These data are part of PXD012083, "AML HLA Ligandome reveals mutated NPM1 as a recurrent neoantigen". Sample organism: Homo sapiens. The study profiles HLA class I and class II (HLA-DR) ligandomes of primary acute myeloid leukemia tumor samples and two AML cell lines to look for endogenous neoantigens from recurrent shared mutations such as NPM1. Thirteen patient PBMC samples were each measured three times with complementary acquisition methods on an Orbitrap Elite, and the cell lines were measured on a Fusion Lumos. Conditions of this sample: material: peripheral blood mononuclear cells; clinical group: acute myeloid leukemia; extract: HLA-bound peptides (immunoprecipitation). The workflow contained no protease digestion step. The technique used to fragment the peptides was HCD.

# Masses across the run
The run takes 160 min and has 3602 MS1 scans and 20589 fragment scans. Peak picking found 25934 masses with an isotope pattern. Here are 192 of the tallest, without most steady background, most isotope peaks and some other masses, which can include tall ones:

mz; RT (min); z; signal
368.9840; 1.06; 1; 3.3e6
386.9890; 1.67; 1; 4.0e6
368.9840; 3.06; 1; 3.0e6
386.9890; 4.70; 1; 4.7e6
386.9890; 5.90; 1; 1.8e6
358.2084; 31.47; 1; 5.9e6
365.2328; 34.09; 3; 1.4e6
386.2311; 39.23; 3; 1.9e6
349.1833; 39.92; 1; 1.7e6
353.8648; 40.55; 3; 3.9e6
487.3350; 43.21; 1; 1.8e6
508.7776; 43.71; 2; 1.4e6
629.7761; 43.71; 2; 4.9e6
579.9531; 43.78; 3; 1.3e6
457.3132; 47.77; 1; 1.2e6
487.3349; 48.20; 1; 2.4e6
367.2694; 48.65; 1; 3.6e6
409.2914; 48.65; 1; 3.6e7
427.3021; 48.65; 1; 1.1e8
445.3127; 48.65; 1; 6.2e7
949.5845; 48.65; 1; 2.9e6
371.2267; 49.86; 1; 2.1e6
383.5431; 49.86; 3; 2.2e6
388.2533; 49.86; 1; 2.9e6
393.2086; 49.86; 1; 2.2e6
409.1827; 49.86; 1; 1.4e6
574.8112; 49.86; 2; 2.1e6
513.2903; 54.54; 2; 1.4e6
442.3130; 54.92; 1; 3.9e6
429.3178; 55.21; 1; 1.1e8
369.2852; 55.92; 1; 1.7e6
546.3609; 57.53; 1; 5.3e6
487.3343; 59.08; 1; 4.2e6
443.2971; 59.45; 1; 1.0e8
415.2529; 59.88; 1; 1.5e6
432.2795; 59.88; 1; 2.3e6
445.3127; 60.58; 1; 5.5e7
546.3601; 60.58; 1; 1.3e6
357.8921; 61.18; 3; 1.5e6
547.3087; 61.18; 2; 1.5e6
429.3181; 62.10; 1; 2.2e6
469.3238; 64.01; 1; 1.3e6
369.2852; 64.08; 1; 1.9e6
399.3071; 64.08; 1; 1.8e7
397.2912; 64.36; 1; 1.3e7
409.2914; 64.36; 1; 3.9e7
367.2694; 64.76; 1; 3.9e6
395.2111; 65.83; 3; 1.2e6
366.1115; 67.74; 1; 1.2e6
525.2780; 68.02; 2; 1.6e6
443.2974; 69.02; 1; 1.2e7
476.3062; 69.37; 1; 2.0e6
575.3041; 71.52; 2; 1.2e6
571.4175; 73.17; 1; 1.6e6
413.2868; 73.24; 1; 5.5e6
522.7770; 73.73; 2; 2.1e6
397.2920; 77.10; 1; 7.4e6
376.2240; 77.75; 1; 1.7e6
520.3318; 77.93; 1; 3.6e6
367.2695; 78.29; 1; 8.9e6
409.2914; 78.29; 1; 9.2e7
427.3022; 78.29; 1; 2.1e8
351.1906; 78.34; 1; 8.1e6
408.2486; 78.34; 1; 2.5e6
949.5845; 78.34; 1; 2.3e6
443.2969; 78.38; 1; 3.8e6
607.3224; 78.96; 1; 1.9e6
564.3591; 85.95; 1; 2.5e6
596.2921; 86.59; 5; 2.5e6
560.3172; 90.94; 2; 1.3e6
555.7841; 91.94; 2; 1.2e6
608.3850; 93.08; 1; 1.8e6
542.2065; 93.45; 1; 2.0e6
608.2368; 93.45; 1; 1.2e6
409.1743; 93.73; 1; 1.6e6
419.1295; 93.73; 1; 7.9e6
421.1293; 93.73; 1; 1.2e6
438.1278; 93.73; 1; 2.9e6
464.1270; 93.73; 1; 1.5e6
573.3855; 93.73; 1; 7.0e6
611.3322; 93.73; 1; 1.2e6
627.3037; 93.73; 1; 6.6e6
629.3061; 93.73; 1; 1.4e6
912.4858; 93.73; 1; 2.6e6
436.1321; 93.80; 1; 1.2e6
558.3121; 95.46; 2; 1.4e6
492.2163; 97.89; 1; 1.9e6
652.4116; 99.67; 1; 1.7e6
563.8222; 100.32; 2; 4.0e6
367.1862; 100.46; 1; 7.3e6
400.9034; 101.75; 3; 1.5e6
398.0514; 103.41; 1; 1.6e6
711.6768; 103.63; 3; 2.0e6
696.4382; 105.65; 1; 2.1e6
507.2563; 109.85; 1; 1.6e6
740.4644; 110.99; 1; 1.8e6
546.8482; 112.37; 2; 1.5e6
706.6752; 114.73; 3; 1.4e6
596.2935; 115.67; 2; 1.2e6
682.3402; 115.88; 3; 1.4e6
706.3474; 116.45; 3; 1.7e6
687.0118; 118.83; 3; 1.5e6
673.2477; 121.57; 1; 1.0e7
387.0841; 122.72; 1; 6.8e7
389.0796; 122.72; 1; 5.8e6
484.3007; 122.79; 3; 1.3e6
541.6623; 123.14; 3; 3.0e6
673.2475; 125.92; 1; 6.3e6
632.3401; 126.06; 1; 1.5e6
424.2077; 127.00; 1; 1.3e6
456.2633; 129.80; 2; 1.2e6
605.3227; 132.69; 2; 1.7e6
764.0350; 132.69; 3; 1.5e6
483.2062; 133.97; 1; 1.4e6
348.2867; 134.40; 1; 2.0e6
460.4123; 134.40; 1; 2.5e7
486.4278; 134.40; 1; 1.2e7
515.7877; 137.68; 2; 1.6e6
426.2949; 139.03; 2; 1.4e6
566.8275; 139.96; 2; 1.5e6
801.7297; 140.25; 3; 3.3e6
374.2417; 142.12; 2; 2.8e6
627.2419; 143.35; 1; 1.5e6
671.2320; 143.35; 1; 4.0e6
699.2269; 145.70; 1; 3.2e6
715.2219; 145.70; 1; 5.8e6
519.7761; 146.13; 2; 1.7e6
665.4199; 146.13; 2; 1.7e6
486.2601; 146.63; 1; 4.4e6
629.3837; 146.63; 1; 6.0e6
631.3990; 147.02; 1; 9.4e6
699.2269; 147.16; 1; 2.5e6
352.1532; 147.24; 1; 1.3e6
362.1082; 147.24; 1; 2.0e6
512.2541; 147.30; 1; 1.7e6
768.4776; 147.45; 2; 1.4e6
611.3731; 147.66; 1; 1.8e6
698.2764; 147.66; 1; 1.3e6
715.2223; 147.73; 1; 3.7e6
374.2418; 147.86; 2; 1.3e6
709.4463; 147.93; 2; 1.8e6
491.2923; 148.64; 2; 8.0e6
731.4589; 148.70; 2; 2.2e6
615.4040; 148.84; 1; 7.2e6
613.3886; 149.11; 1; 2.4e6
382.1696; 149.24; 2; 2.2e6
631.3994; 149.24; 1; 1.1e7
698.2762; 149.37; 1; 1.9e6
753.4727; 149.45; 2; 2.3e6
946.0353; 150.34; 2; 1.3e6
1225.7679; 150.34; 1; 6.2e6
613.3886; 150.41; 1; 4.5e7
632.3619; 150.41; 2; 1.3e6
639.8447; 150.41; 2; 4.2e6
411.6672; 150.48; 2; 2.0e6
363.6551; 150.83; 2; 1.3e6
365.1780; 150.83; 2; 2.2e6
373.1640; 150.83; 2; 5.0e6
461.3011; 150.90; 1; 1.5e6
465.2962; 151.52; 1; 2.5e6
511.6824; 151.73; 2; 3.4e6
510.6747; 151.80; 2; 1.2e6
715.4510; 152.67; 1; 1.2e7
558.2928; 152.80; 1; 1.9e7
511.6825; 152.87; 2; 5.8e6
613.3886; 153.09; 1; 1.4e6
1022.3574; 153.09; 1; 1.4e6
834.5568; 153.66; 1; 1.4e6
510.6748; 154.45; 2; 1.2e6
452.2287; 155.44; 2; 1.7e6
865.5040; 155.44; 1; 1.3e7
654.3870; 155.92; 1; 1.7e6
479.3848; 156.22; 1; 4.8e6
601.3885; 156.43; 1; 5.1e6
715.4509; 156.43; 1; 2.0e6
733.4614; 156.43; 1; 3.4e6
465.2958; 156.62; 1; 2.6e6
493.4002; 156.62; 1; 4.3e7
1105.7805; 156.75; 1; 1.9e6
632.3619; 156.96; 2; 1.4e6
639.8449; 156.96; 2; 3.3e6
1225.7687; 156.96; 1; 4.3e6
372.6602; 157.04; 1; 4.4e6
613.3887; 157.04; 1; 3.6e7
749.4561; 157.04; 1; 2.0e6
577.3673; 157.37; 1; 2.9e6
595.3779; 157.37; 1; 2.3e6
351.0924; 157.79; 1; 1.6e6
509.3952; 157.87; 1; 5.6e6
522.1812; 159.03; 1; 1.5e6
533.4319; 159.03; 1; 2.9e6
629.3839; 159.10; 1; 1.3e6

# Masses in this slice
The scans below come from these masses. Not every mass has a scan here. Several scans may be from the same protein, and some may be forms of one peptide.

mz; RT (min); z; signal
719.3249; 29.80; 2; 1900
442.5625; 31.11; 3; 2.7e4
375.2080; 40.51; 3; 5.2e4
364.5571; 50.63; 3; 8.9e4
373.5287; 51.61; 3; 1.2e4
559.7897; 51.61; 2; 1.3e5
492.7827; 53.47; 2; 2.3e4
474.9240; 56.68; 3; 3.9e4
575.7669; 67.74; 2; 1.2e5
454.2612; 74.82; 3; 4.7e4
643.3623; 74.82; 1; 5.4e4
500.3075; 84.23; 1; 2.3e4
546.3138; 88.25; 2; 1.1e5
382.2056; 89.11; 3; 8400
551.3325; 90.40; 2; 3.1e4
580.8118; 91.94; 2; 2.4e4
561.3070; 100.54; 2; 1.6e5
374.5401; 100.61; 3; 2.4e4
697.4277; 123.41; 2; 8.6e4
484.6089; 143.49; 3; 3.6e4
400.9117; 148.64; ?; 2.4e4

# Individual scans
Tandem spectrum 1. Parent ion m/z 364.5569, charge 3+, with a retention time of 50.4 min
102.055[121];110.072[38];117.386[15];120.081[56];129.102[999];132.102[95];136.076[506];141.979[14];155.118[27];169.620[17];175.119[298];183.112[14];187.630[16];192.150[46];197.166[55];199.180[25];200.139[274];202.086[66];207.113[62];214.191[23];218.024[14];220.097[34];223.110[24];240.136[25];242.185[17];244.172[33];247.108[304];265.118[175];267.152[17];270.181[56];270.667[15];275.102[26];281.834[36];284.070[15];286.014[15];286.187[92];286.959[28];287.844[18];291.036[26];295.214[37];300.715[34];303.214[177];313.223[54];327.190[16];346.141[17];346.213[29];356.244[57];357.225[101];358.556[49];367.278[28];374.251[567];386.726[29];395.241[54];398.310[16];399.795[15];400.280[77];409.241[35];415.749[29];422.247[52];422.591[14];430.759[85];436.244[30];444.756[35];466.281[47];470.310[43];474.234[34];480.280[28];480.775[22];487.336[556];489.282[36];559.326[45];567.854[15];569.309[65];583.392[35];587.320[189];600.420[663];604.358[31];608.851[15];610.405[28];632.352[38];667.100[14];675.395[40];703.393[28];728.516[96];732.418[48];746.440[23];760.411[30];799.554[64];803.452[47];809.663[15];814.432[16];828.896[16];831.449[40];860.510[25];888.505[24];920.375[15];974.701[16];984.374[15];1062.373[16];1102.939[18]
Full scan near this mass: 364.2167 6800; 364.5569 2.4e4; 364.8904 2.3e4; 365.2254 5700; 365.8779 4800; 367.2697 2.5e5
Rank 1: EYAKLLAKR
Estimated confidence: 0.99
Fragment ions:
a1+ 102.055
Imm-Y 136.076
y1+ 175.119
y3++ 187.630
AK internal 200.139
KL-CO internal 214.191
KL internal 242.185
y4++ 244.172
a2+ 265.118
b2-H2O+ 275.102
y2-NH3+ 286.187
y5++ 300.715
y2+ 303.214
AKL internal 313.223
b3-H2O+ 346.141
y6-NH3++ 356.244
y3-NH3+ 357.225
precursor-H2O+++ 358.556
y3+ 374.251
y7++ 400.280
y4-NH3+ 470.310
b4-H2O+ 474.234
y4+ 487.336
y5-NH3+ 583.392
b5-H2O+ 587.320
y5+ 600.420
y6+ 728.516
y7+ 799.554

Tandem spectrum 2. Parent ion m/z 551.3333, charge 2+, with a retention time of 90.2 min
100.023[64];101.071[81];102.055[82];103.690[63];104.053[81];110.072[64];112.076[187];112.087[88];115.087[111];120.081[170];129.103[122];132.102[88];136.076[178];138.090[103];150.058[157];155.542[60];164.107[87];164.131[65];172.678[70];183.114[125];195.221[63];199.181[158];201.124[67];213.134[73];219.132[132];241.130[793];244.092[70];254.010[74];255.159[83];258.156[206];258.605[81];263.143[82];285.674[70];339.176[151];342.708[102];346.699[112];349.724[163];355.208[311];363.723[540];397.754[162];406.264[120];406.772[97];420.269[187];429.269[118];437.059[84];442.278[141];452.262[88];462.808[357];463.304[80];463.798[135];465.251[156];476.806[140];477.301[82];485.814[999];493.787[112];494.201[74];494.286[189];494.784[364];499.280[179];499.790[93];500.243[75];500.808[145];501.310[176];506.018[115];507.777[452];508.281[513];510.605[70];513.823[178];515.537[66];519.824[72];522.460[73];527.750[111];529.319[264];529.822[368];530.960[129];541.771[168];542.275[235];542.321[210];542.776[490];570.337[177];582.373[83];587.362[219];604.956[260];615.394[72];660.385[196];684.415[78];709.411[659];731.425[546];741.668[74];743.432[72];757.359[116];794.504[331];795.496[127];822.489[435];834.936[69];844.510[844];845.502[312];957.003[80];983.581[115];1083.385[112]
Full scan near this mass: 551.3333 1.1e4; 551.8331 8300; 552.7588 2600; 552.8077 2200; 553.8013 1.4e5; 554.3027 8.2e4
Rank 1: TRLAQRLIM
Estimated confidence: 0.99
Fragment ions:
Imm-Q 101.071
Imm-M 104.053
Imm-R-NH3 112.087
y1+ 150.058
b2-NH3+ 241.130
b2+ 258.156
y2+ 263.143
b5++ 285.674
b6-NH3++ 355.208
b6++ 363.723
b7++ 420.269
b4+ 442.278
b8++ 476.806
y8++ 500.808
y8++ isotope 501.310
precursor-H2O++ 542.321
b5+ 570.337
y5+ 660.385
b6-NH3+ 709.411
y6+ 731.425
b7-NH3+ 822.489
y7+ 844.510
y8-NH3+ 983.581

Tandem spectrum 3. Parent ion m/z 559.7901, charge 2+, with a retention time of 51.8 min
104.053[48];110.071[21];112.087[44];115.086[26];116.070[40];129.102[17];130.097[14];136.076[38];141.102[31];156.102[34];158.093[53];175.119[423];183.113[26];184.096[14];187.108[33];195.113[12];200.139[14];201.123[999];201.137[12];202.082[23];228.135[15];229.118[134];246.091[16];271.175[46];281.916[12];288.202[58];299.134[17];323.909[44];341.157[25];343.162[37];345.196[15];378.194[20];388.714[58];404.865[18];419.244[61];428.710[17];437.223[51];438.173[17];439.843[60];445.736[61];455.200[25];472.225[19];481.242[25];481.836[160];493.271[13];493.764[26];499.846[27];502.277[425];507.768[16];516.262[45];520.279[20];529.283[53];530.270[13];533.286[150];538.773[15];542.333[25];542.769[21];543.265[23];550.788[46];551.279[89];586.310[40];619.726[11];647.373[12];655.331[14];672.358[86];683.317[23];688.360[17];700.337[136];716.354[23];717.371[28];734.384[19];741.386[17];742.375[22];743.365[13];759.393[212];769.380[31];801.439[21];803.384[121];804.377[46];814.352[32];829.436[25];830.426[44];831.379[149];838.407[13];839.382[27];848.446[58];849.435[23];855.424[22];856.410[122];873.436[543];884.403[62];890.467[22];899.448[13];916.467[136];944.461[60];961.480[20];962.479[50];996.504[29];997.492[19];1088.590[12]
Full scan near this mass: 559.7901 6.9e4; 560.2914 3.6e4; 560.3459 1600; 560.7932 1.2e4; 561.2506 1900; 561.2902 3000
Rank 1: DINSRNMIR
Estimated confidence: 0.99
Fragment ions:
Imm-M 104.053
Imm-R-NH3 112.087
y1-NH3+ 158.093
y1+ 175.119
IN-CO internal 200.139
a2+ 201.123
NS internal 202.082
IN internal 228.135
b2+ 229.118
NM internal 246.091
y2-NH3+ 271.175
y2+ 288.202
b3+ 343.162
y5++ 345.196
y6++ 388.714
y3+ 419.244
y7-NH3++ 437.223
y7++ 445.736
NSRN internal 472.225
y8-H2O++ 493.271
y8-NH3++ 493.764
y8++ 502.277
y4-NH3+ 516.262
y4+ 533.286
precursor-H2O++ 550.788
precursor-NH3++ 551.279
y5-NH3+ 672.358
b6-NH3+ 683.317
b6+ 700.337
y6-NH3+ 759.393
a7+ 803.384
b7-NH3+ 814.352
b7+ 831.379
y7-NH3+ 873.436
y7+ 890.467
a8+ 916.467
b8+ 944.461

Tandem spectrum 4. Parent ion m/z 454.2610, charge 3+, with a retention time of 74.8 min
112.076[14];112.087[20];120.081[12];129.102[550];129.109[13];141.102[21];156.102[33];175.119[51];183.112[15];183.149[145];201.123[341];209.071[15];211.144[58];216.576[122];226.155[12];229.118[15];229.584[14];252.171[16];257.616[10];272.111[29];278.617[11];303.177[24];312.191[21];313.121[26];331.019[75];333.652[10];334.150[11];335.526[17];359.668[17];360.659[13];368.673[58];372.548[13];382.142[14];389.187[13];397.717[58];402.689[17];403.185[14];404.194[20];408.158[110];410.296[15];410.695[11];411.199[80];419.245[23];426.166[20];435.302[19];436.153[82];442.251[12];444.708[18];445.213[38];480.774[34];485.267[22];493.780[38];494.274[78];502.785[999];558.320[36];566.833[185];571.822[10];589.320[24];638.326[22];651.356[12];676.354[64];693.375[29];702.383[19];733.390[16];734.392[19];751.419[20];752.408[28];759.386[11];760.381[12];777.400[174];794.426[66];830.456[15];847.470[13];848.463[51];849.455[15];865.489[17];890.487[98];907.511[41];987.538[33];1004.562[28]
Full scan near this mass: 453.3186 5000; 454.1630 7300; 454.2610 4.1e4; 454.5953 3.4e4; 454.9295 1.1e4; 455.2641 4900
Rank 1: DIKPLTSFRQR
Estimated confidence: 0.99
Fragment ions:
Imm-R-NH3 112.087
Imm-F 120.081
y1+ 175.119
PL-CO internal 183.149
a2+ 201.123
PL internal 211.144
KP internal 226.155
b2+ 229.118
y2+ 303.177
PLT internal 312.191
y8+++ 335.526
y6++ 397.717
y3-NH3+ 442.251
y8-H2O++ 493.780
y8-NH3++ 494.274
y8++ 502.785
y9-NH3++ 558.320
y9++ 566.833
y4-NH3+ 589.320
y5-NH3+ 676.354
y5+ 693.375
y6-NH3+ 777.400
y6+ 794.426
y7-NH3+ 890.487
y7+ 907.511
y8-NH3+ 987.538
y8+ 1004.562

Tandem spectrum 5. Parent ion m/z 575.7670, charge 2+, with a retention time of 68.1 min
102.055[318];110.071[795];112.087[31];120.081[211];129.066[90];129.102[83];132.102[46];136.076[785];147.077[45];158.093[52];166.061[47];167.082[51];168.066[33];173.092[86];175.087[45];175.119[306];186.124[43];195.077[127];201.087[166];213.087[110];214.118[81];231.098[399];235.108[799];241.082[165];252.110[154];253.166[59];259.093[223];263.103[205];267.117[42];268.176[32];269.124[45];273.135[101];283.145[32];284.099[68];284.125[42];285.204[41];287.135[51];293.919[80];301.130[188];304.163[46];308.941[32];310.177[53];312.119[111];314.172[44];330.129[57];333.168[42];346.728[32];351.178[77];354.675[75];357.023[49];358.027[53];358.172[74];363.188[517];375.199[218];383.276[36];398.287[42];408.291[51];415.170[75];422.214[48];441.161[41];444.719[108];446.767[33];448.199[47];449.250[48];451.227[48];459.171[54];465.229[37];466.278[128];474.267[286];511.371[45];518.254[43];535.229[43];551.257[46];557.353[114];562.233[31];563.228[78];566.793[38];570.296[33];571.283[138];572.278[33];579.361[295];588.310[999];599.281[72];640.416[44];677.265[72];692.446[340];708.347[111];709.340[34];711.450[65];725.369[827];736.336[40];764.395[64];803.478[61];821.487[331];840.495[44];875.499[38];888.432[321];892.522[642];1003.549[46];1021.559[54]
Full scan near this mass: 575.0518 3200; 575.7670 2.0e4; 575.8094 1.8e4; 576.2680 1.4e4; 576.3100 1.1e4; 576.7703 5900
Rank 1: DFYHNVAER
Estimated confidence: 0.99
Fragment ions:
Imm-E 102.055
Imm-H 110.071
Imm-R-NH3 112.087
Imm-F 120.081
Imm-Y 136.076
y1-NH3+ 158.093
AE-CO internal 173.092
y1+ 175.119
NV-CO internal 186.124
AE internal 201.087
NV internal 214.118
a2+ 235.108
HN internal 252.110
b2+ 263.103
YH-CO internal 273.135
y2-NH3+ 287.135
YH internal 301.130
y2+ 304.163
b5-H2O++ 330.129
HNV internal 351.178
y6-NH3++ 354.675
y3-NH3+ 358.172
y6++ 363.188
y3+ 375.199
YHN internal 415.170
HNVA internal 422.214
y7++ 444.719
FYH internal 448.199
y4+ 474.267
y8++ 518.254
a4+ 535.229
b4+ 563.228
y5-H2O+ 570.296
y5-NH3+ 571.283
y5+ 588.310
b5+ 677.265
y6-NH3+ 708.347
y6+ 725.369
y7+ 888.432
Probably co-isolated: EEAEIIRKY [z=2] - b2+ 259.093, y2+ 310.177, b4+ 459.171, y3+ 466.278, y4+ 579.361, y5+ 692.446, y6+ 821.487, y7+ 892.522

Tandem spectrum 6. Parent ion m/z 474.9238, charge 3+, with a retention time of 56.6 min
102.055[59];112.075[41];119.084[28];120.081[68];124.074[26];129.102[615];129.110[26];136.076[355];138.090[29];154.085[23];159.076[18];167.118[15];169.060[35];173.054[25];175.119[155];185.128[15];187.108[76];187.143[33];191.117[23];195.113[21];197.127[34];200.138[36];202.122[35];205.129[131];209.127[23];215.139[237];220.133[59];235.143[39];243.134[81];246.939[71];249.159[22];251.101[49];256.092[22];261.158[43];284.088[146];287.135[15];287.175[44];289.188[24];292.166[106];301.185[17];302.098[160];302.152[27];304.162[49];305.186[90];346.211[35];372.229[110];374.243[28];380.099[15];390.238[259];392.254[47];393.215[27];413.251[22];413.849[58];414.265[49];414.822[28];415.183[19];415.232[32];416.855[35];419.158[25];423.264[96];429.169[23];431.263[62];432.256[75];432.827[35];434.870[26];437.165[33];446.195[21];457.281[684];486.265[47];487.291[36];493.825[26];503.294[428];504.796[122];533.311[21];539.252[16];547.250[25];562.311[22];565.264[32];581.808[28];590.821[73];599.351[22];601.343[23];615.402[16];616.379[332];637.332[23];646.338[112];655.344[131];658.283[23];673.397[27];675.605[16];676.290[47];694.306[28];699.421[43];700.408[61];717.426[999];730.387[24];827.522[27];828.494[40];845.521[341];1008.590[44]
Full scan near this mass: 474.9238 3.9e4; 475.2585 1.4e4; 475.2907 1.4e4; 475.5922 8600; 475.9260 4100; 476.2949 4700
Rank 1: IEGDYKTIAKER
Estimated confidence: 0.99
Fragment ions:
Imm-E 102.055
Imm-Y 136.076
GD internal 173.054
y1+ 175.119
IA internal 185.128
AK internal 200.138
a2+ 215.139
b2+ 243.134
EGD-H2O internal 284.088
y2-NH3+ 287.135
YK internal 292.166
EGD internal 302.098
y2+ 304.162
YKT internal 393.215
b4+ 415.183
y3-NH3+ 415.232
y7++ 423.264
y3+ 432.256
y4-NH3+ 486.265
y4+ 503.294
y8++ 504.796
y9++ 562.311
y10++ 590.821
y5-NH3+ 599.351
y5+ 616.379
y11-H2O++ 646.338
y11++ 655.344
y6-H2O+ 699.421
y6+ 717.426
y7-NH3+ 828.494
y7+ 845.521
y8+ 1008.590

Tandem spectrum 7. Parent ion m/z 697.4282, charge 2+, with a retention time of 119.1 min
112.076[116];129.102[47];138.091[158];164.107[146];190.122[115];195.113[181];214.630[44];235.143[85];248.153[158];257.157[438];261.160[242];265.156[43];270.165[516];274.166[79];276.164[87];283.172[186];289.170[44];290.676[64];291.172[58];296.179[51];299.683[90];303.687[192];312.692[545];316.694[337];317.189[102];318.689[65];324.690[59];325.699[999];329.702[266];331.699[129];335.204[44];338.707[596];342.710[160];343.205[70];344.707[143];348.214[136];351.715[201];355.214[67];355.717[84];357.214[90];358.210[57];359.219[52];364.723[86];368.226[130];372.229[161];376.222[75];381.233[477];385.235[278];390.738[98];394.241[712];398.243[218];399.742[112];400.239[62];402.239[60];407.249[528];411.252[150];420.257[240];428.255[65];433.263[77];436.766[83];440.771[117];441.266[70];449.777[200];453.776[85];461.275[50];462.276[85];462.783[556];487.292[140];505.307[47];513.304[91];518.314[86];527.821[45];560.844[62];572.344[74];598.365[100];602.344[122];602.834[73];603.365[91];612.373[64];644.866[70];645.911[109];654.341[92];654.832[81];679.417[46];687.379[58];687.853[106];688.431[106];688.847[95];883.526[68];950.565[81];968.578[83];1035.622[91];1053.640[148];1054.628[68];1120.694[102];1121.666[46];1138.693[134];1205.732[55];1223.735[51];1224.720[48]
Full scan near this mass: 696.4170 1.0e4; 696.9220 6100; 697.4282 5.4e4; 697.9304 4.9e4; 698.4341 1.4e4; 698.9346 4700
Rank 1: no peptide assigned

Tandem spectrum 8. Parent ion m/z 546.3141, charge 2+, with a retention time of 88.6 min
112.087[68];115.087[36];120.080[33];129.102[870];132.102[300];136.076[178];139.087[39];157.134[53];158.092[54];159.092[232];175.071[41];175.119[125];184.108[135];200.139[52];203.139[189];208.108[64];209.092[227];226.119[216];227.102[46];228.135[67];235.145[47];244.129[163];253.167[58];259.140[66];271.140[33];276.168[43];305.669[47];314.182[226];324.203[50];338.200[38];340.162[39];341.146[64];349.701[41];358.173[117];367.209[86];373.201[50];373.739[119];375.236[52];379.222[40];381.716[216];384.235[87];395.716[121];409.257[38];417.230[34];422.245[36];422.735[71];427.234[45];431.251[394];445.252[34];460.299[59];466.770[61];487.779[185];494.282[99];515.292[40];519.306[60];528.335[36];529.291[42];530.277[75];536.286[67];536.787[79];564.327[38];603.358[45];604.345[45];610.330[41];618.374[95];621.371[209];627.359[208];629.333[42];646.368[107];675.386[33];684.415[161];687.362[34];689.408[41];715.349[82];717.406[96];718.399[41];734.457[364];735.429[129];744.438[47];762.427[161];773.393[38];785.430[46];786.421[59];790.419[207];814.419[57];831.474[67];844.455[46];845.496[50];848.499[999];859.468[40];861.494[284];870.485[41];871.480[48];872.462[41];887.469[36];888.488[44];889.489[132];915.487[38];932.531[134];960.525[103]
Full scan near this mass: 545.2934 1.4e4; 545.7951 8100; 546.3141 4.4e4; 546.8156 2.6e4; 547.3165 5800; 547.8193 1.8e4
Rank 1: DKNIRYVAL
Estimated confidence: 0.99
Fragment ions:
Imm-R-NH3 112.087
y1+ 132.102
Imm-Y 136.076
y2+ 203.139
b2-H2O+ 226.119
b2-NH3+ 227.102
b2+ 244.129
b5-NH3++ 305.669
b5++ 314.182
b3-H2O+ 340.162
b3-NH3+ 341.146
b3+ 358.173
NIR internal 384.235
b6++ 395.716
b7++ 445.252
y5-NH3+ 604.345
b5-NH3+ 610.330
y5+ 621.371
b5+ 627.359
y6+ 734.457
a6+ 762.427
b6-NH3+ 773.393
b6+ 790.419
y7-NH3+ 831.474
y7+ 848.499
a7+ 861.494
b7-H2O+ 871.480
b7-NH3+ 872.462
b7+ 889.489
a8+ 932.531
b8+ 960.525

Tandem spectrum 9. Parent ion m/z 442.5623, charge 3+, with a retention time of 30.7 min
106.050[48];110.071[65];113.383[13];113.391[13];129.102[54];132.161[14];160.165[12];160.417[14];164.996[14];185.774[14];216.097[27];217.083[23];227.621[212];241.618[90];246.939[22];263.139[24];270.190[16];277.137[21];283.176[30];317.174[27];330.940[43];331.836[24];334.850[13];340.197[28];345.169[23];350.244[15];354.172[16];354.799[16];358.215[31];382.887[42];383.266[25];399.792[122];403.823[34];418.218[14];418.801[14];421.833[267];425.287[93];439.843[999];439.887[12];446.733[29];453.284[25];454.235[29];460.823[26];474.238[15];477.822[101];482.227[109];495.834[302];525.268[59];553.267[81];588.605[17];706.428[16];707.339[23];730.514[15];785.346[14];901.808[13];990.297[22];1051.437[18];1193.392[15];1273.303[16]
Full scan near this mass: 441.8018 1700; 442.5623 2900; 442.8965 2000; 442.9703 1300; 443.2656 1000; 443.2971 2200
Rank 1: GRMHAPGKGLSQS
Estimated confidence: 0.99
Fragment ions:
y1+ 106.050
Imm-H 110.071
y2-H2O+ 216.097
y2-NH3+ 217.083
b4++ 241.618
b5++ 277.137
a3+ 317.174
b3+ 345.169
b7++ 354.172
b8++ 418.218
b9++ 446.733
a4+ 454.235
b4+ 482.227
a5+ 525.268
b5+ 553.267
b7+ 707.339

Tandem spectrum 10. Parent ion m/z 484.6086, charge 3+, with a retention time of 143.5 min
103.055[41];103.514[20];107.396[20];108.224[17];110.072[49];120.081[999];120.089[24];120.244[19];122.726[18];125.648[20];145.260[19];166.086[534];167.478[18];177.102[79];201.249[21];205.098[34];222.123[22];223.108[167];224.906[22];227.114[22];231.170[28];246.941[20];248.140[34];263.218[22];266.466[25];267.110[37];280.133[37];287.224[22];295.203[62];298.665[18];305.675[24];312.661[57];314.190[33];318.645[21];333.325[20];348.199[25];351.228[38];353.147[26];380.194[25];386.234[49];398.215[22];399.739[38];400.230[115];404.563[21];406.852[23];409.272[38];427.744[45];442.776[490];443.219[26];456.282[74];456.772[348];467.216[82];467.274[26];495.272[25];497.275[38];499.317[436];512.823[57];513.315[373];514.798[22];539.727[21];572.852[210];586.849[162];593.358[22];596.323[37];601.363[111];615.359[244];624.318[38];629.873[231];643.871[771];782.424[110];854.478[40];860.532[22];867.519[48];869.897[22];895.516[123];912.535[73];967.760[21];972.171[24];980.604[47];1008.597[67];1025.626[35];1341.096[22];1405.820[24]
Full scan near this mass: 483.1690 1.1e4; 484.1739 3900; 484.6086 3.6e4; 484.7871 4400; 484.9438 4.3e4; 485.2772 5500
Rank 1: no peptide assigned

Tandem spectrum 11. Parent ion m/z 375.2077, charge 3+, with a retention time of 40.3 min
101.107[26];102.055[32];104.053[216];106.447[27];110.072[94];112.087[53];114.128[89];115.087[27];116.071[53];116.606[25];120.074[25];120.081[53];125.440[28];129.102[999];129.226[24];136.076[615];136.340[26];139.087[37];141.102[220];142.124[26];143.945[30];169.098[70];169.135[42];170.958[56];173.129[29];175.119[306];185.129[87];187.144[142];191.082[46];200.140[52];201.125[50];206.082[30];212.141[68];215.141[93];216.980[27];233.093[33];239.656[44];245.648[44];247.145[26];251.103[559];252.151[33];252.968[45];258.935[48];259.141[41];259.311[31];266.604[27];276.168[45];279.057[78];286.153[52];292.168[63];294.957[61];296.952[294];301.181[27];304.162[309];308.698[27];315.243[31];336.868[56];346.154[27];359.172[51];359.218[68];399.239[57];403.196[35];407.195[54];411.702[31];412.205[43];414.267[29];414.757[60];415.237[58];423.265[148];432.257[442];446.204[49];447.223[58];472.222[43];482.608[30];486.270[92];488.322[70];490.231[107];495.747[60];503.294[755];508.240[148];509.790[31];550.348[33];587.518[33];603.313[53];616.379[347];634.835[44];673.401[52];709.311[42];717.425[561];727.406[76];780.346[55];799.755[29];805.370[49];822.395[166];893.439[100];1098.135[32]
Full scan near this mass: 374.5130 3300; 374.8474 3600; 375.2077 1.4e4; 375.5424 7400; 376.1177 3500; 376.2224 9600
Compared with scan 6, the neutral mass is about 299.15 Da lighter. Shared peaks include scan 6's y1+, y2+, y3+, y4+, y5+, y6+ and y7++.
Rank 1: DYKTIAKER
Estimated confidence: 0.99
Fragment ions:
Imm-K 101.107
Imm-E 102.055
Imm-R-NH3 112.087
Imm-Y 136.076
y1+ 175.119
IA internal 185.129
TI-CO internal 187.144
AK internal 200.140
TI internal 215.141
a2+ 251.103
y4++ 252.151
y2-H2O+ 286.153
YK internal 292.168
y2+ 304.162
y8+++ 336.868
y6++ 359.218
b3+ 407.195
y7++ 423.265
y3+ 432.257
y4-NH3+ 486.270
b4-H2O+ 490.231
y4+ 503.294
b4+ 508.240
b5-H2O+ 603.313
y5+ 616.379
y6+ 717.425

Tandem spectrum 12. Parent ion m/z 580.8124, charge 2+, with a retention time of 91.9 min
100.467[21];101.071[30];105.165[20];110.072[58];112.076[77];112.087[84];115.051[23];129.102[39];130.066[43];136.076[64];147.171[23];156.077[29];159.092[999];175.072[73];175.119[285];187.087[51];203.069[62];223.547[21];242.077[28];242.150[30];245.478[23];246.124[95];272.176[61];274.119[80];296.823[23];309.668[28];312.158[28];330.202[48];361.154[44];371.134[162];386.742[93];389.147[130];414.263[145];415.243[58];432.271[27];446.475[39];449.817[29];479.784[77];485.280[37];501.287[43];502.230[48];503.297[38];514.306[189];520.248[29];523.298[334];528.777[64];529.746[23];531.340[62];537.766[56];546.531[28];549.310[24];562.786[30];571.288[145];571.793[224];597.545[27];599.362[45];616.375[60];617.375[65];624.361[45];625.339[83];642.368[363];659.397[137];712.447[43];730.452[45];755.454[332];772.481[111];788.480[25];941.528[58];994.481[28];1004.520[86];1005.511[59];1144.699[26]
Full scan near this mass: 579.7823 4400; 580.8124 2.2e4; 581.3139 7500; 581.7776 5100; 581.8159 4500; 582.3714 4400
Rank 1: DSWLQVTRR
Estimated confidence: 0.99
Fragment ions:
Imm-Q 101.071
Imm-R-NH3 112.087
Imm-W 159.092
a2+ 175.072
y1+ 175.119
b2+ 203.069
LQ internal 242.150
SW-CO internal 246.124
SW internal 274.119
y5++ 330.202
a3+ 361.154
b3-H2O+ 371.134
y6++ 386.742
b3+ 389.147
y3-H2O+ 414.263
y3-NH3+ 415.243
y3+ 432.271
y7++ 479.784
b4+ 502.230
y4-NH3+ 514.306
y8++ 523.298
y4+ 531.340
y5-NH3+ 642.368
y5+ 659.397
y6-NH3+ 755.454
y6+ 772.481
y7-NH3+ 941.528

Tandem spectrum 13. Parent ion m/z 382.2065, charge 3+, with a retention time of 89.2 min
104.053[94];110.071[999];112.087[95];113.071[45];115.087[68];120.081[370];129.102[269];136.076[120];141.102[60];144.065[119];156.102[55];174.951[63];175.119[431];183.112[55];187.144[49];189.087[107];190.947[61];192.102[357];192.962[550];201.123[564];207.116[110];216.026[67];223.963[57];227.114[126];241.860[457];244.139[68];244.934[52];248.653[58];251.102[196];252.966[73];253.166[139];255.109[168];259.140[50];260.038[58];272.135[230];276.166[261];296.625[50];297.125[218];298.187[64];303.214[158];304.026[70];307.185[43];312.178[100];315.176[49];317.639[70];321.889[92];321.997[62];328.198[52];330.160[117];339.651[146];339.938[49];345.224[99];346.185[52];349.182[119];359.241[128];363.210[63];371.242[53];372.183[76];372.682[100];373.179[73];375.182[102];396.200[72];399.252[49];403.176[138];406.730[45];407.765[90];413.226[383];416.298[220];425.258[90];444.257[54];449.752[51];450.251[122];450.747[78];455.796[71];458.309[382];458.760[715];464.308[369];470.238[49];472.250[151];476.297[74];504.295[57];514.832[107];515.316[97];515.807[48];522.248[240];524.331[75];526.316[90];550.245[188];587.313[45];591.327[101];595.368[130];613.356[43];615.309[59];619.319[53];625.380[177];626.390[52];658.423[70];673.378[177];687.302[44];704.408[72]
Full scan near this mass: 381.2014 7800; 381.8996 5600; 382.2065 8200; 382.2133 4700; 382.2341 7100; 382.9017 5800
Rank 1: DRMFHIRAV
Estimated confidence: 0.99
Fragment ions:
Imm-M 104.053
Imm-H 110.071
Imm-R-NH3 112.087
Imm-F 120.081
a2+ 244.139
b2-NH3+ 255.109
b2+ 272.135
y5++ 298.187
y3-NH3+ 328.198
y3+ 345.224
y6-NH3++ 363.210
a3+ 375.182
b3+ 403.176
y4+ 458.309
b7-NH3++ 470.238
a4+ 522.248
b4+ 550.245
y5+ 595.368
b5+ 687.302
Probably co-isolated: DLSRFIHTR [z=3] - y1+ 175.119, y2+ 276.166, y3+ 413.226, b4+ 472.250, b5+ 619.319, y5+ 673.378

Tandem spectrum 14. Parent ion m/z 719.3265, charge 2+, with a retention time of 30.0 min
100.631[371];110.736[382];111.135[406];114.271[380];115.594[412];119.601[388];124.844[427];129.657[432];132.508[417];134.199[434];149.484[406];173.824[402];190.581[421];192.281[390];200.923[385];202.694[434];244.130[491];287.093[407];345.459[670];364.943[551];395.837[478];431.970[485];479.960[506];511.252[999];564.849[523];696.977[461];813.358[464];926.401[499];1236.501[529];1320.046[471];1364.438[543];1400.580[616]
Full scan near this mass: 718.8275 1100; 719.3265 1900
Rank 1: no confident match

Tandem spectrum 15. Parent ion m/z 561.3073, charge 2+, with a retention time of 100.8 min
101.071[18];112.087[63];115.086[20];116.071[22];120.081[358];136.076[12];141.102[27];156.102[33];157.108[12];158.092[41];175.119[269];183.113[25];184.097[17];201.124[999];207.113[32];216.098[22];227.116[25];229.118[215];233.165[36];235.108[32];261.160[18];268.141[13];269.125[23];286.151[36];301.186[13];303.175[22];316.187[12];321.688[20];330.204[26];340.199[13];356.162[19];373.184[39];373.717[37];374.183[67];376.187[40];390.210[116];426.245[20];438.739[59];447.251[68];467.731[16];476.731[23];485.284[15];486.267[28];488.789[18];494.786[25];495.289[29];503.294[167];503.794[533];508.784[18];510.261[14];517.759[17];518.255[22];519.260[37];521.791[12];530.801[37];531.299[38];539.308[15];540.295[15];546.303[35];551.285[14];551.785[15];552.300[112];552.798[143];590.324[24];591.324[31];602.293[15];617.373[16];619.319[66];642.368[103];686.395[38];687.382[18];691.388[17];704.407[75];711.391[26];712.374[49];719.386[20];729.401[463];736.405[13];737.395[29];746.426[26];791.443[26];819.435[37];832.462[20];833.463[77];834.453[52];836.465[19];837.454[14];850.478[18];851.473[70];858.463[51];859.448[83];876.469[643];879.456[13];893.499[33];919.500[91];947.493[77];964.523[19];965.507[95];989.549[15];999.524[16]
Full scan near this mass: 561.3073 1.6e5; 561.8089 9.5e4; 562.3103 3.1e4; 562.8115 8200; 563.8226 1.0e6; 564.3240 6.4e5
Rank 1: ERSILFSNR
Estimated confidence: 0.95
Fragment ions:
Imm-R-NH3 112.087
Imm-F 120.081
y1-H2O+ 157.108
y1-NH3+ 158.092
y1+ 175.119
b2-H2O+ 268.141
b2-NH3+ 269.125
b2+ 286.151
b3-NH3+ 356.162
b3+ 373.184
b6++ 373.717
y3+ 376.187
b4+ 486.267
precursor-H2O++ 552.300
precursor-NH3++ 552.798
y5-NH3+ 619.319
b6-NH3+ 729.401
b6+ 746.426
y7-NH3+ 819.435
b7+ 833.463
y7+ 836.465
a8+ 919.500
b8+ 947.493

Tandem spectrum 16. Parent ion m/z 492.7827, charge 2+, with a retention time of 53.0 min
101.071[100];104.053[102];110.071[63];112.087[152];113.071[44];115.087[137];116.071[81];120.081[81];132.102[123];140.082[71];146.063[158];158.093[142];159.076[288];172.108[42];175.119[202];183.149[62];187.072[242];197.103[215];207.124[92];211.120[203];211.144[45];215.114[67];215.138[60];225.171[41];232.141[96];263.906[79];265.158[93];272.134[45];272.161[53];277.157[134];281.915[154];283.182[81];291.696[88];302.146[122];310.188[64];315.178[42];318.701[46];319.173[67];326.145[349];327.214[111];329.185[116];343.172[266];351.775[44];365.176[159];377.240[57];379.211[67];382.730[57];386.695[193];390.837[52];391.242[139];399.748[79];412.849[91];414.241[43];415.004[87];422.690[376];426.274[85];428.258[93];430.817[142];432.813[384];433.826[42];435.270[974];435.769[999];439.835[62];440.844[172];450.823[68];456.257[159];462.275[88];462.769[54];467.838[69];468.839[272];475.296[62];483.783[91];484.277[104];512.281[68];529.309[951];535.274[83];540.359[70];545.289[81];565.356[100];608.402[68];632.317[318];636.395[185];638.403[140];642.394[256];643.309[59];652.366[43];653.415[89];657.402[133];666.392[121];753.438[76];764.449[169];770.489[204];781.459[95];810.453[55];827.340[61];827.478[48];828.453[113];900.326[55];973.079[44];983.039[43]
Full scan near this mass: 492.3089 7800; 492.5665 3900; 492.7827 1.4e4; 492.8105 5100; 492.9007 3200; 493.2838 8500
Rank 1: DARIPLSGR
Estimated confidence: 0.99
Fragment ions:
Imm-R-NH3 112.087
y1-NH3+ 158.093
a2+ 159.076
y1+ 175.119
b2+ 187.072
y2-NH3+ 215.114
y2+ 232.141
y5++ 265.158
b5++ 277.157
y3-NH3+ 302.146
a3+ 315.178
y3+ 319.173
b3-NH3+ 326.145
b3+ 343.172
y7-NH3++ 391.242
y7++ 399.748
y4-H2O+ 414.241
y8++ 435.270
y8++ isotope 435.769
b4+ 456.257
precursor-H2O++ 483.783
y5-NH3+ 512.281
y5+ 529.309
a6+ 638.403
y6+ 642.394
b6+ 666.392
b8+ 810.453

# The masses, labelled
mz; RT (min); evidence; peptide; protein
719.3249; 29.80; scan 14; unknown; -
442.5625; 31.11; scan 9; GRMHAPGKGLSQS; RPS13
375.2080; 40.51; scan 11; DYKTIAKER; SH3GLB1
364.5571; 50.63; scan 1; EYAKLLAKR; RPS6
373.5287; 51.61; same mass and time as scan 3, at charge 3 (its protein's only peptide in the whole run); DINSRNMIR; CHD1 (rests on one peptide)
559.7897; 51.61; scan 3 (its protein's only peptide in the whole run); DINSRNMIR; CHD1 (rests on one peptide)
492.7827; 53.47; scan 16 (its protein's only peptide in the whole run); DARIPLSGR; MTG1 (rests on one peptide)
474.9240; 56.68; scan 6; IEGDYKTIAKER; SH3GLB1
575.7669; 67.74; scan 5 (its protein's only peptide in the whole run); DFYHNVAER; RABGEF1 (rests on one peptide)
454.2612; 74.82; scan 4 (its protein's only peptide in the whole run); DIKPLTSFRQR; LBR (rests on one peptide)
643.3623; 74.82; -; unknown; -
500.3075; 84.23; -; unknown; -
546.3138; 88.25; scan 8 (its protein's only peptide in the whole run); DKNIRYVAL; AP1G1 (rests on one peptide)
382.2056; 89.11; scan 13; DRMFHIRAV; HLA-DPA1
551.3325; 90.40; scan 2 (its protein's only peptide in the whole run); TRLAQRLIM; SCAP (rests on one peptide)
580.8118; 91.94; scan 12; DSWLQVTRR; NUP188
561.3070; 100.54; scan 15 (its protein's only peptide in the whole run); ERSILFSNR; TTC1 (rests on one peptide)
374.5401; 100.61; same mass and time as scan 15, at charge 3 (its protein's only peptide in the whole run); ERSILFSNR; TTC1 (rests on one peptide)
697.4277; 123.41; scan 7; unknown; -
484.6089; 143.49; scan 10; unknown; -
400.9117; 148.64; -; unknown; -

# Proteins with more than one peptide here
- Scans 6 and 11: 2 peptides of Endophilin-B1 (SH3GLB1, Q9Y371). These scans cover residues 151-162 of its 365 residues.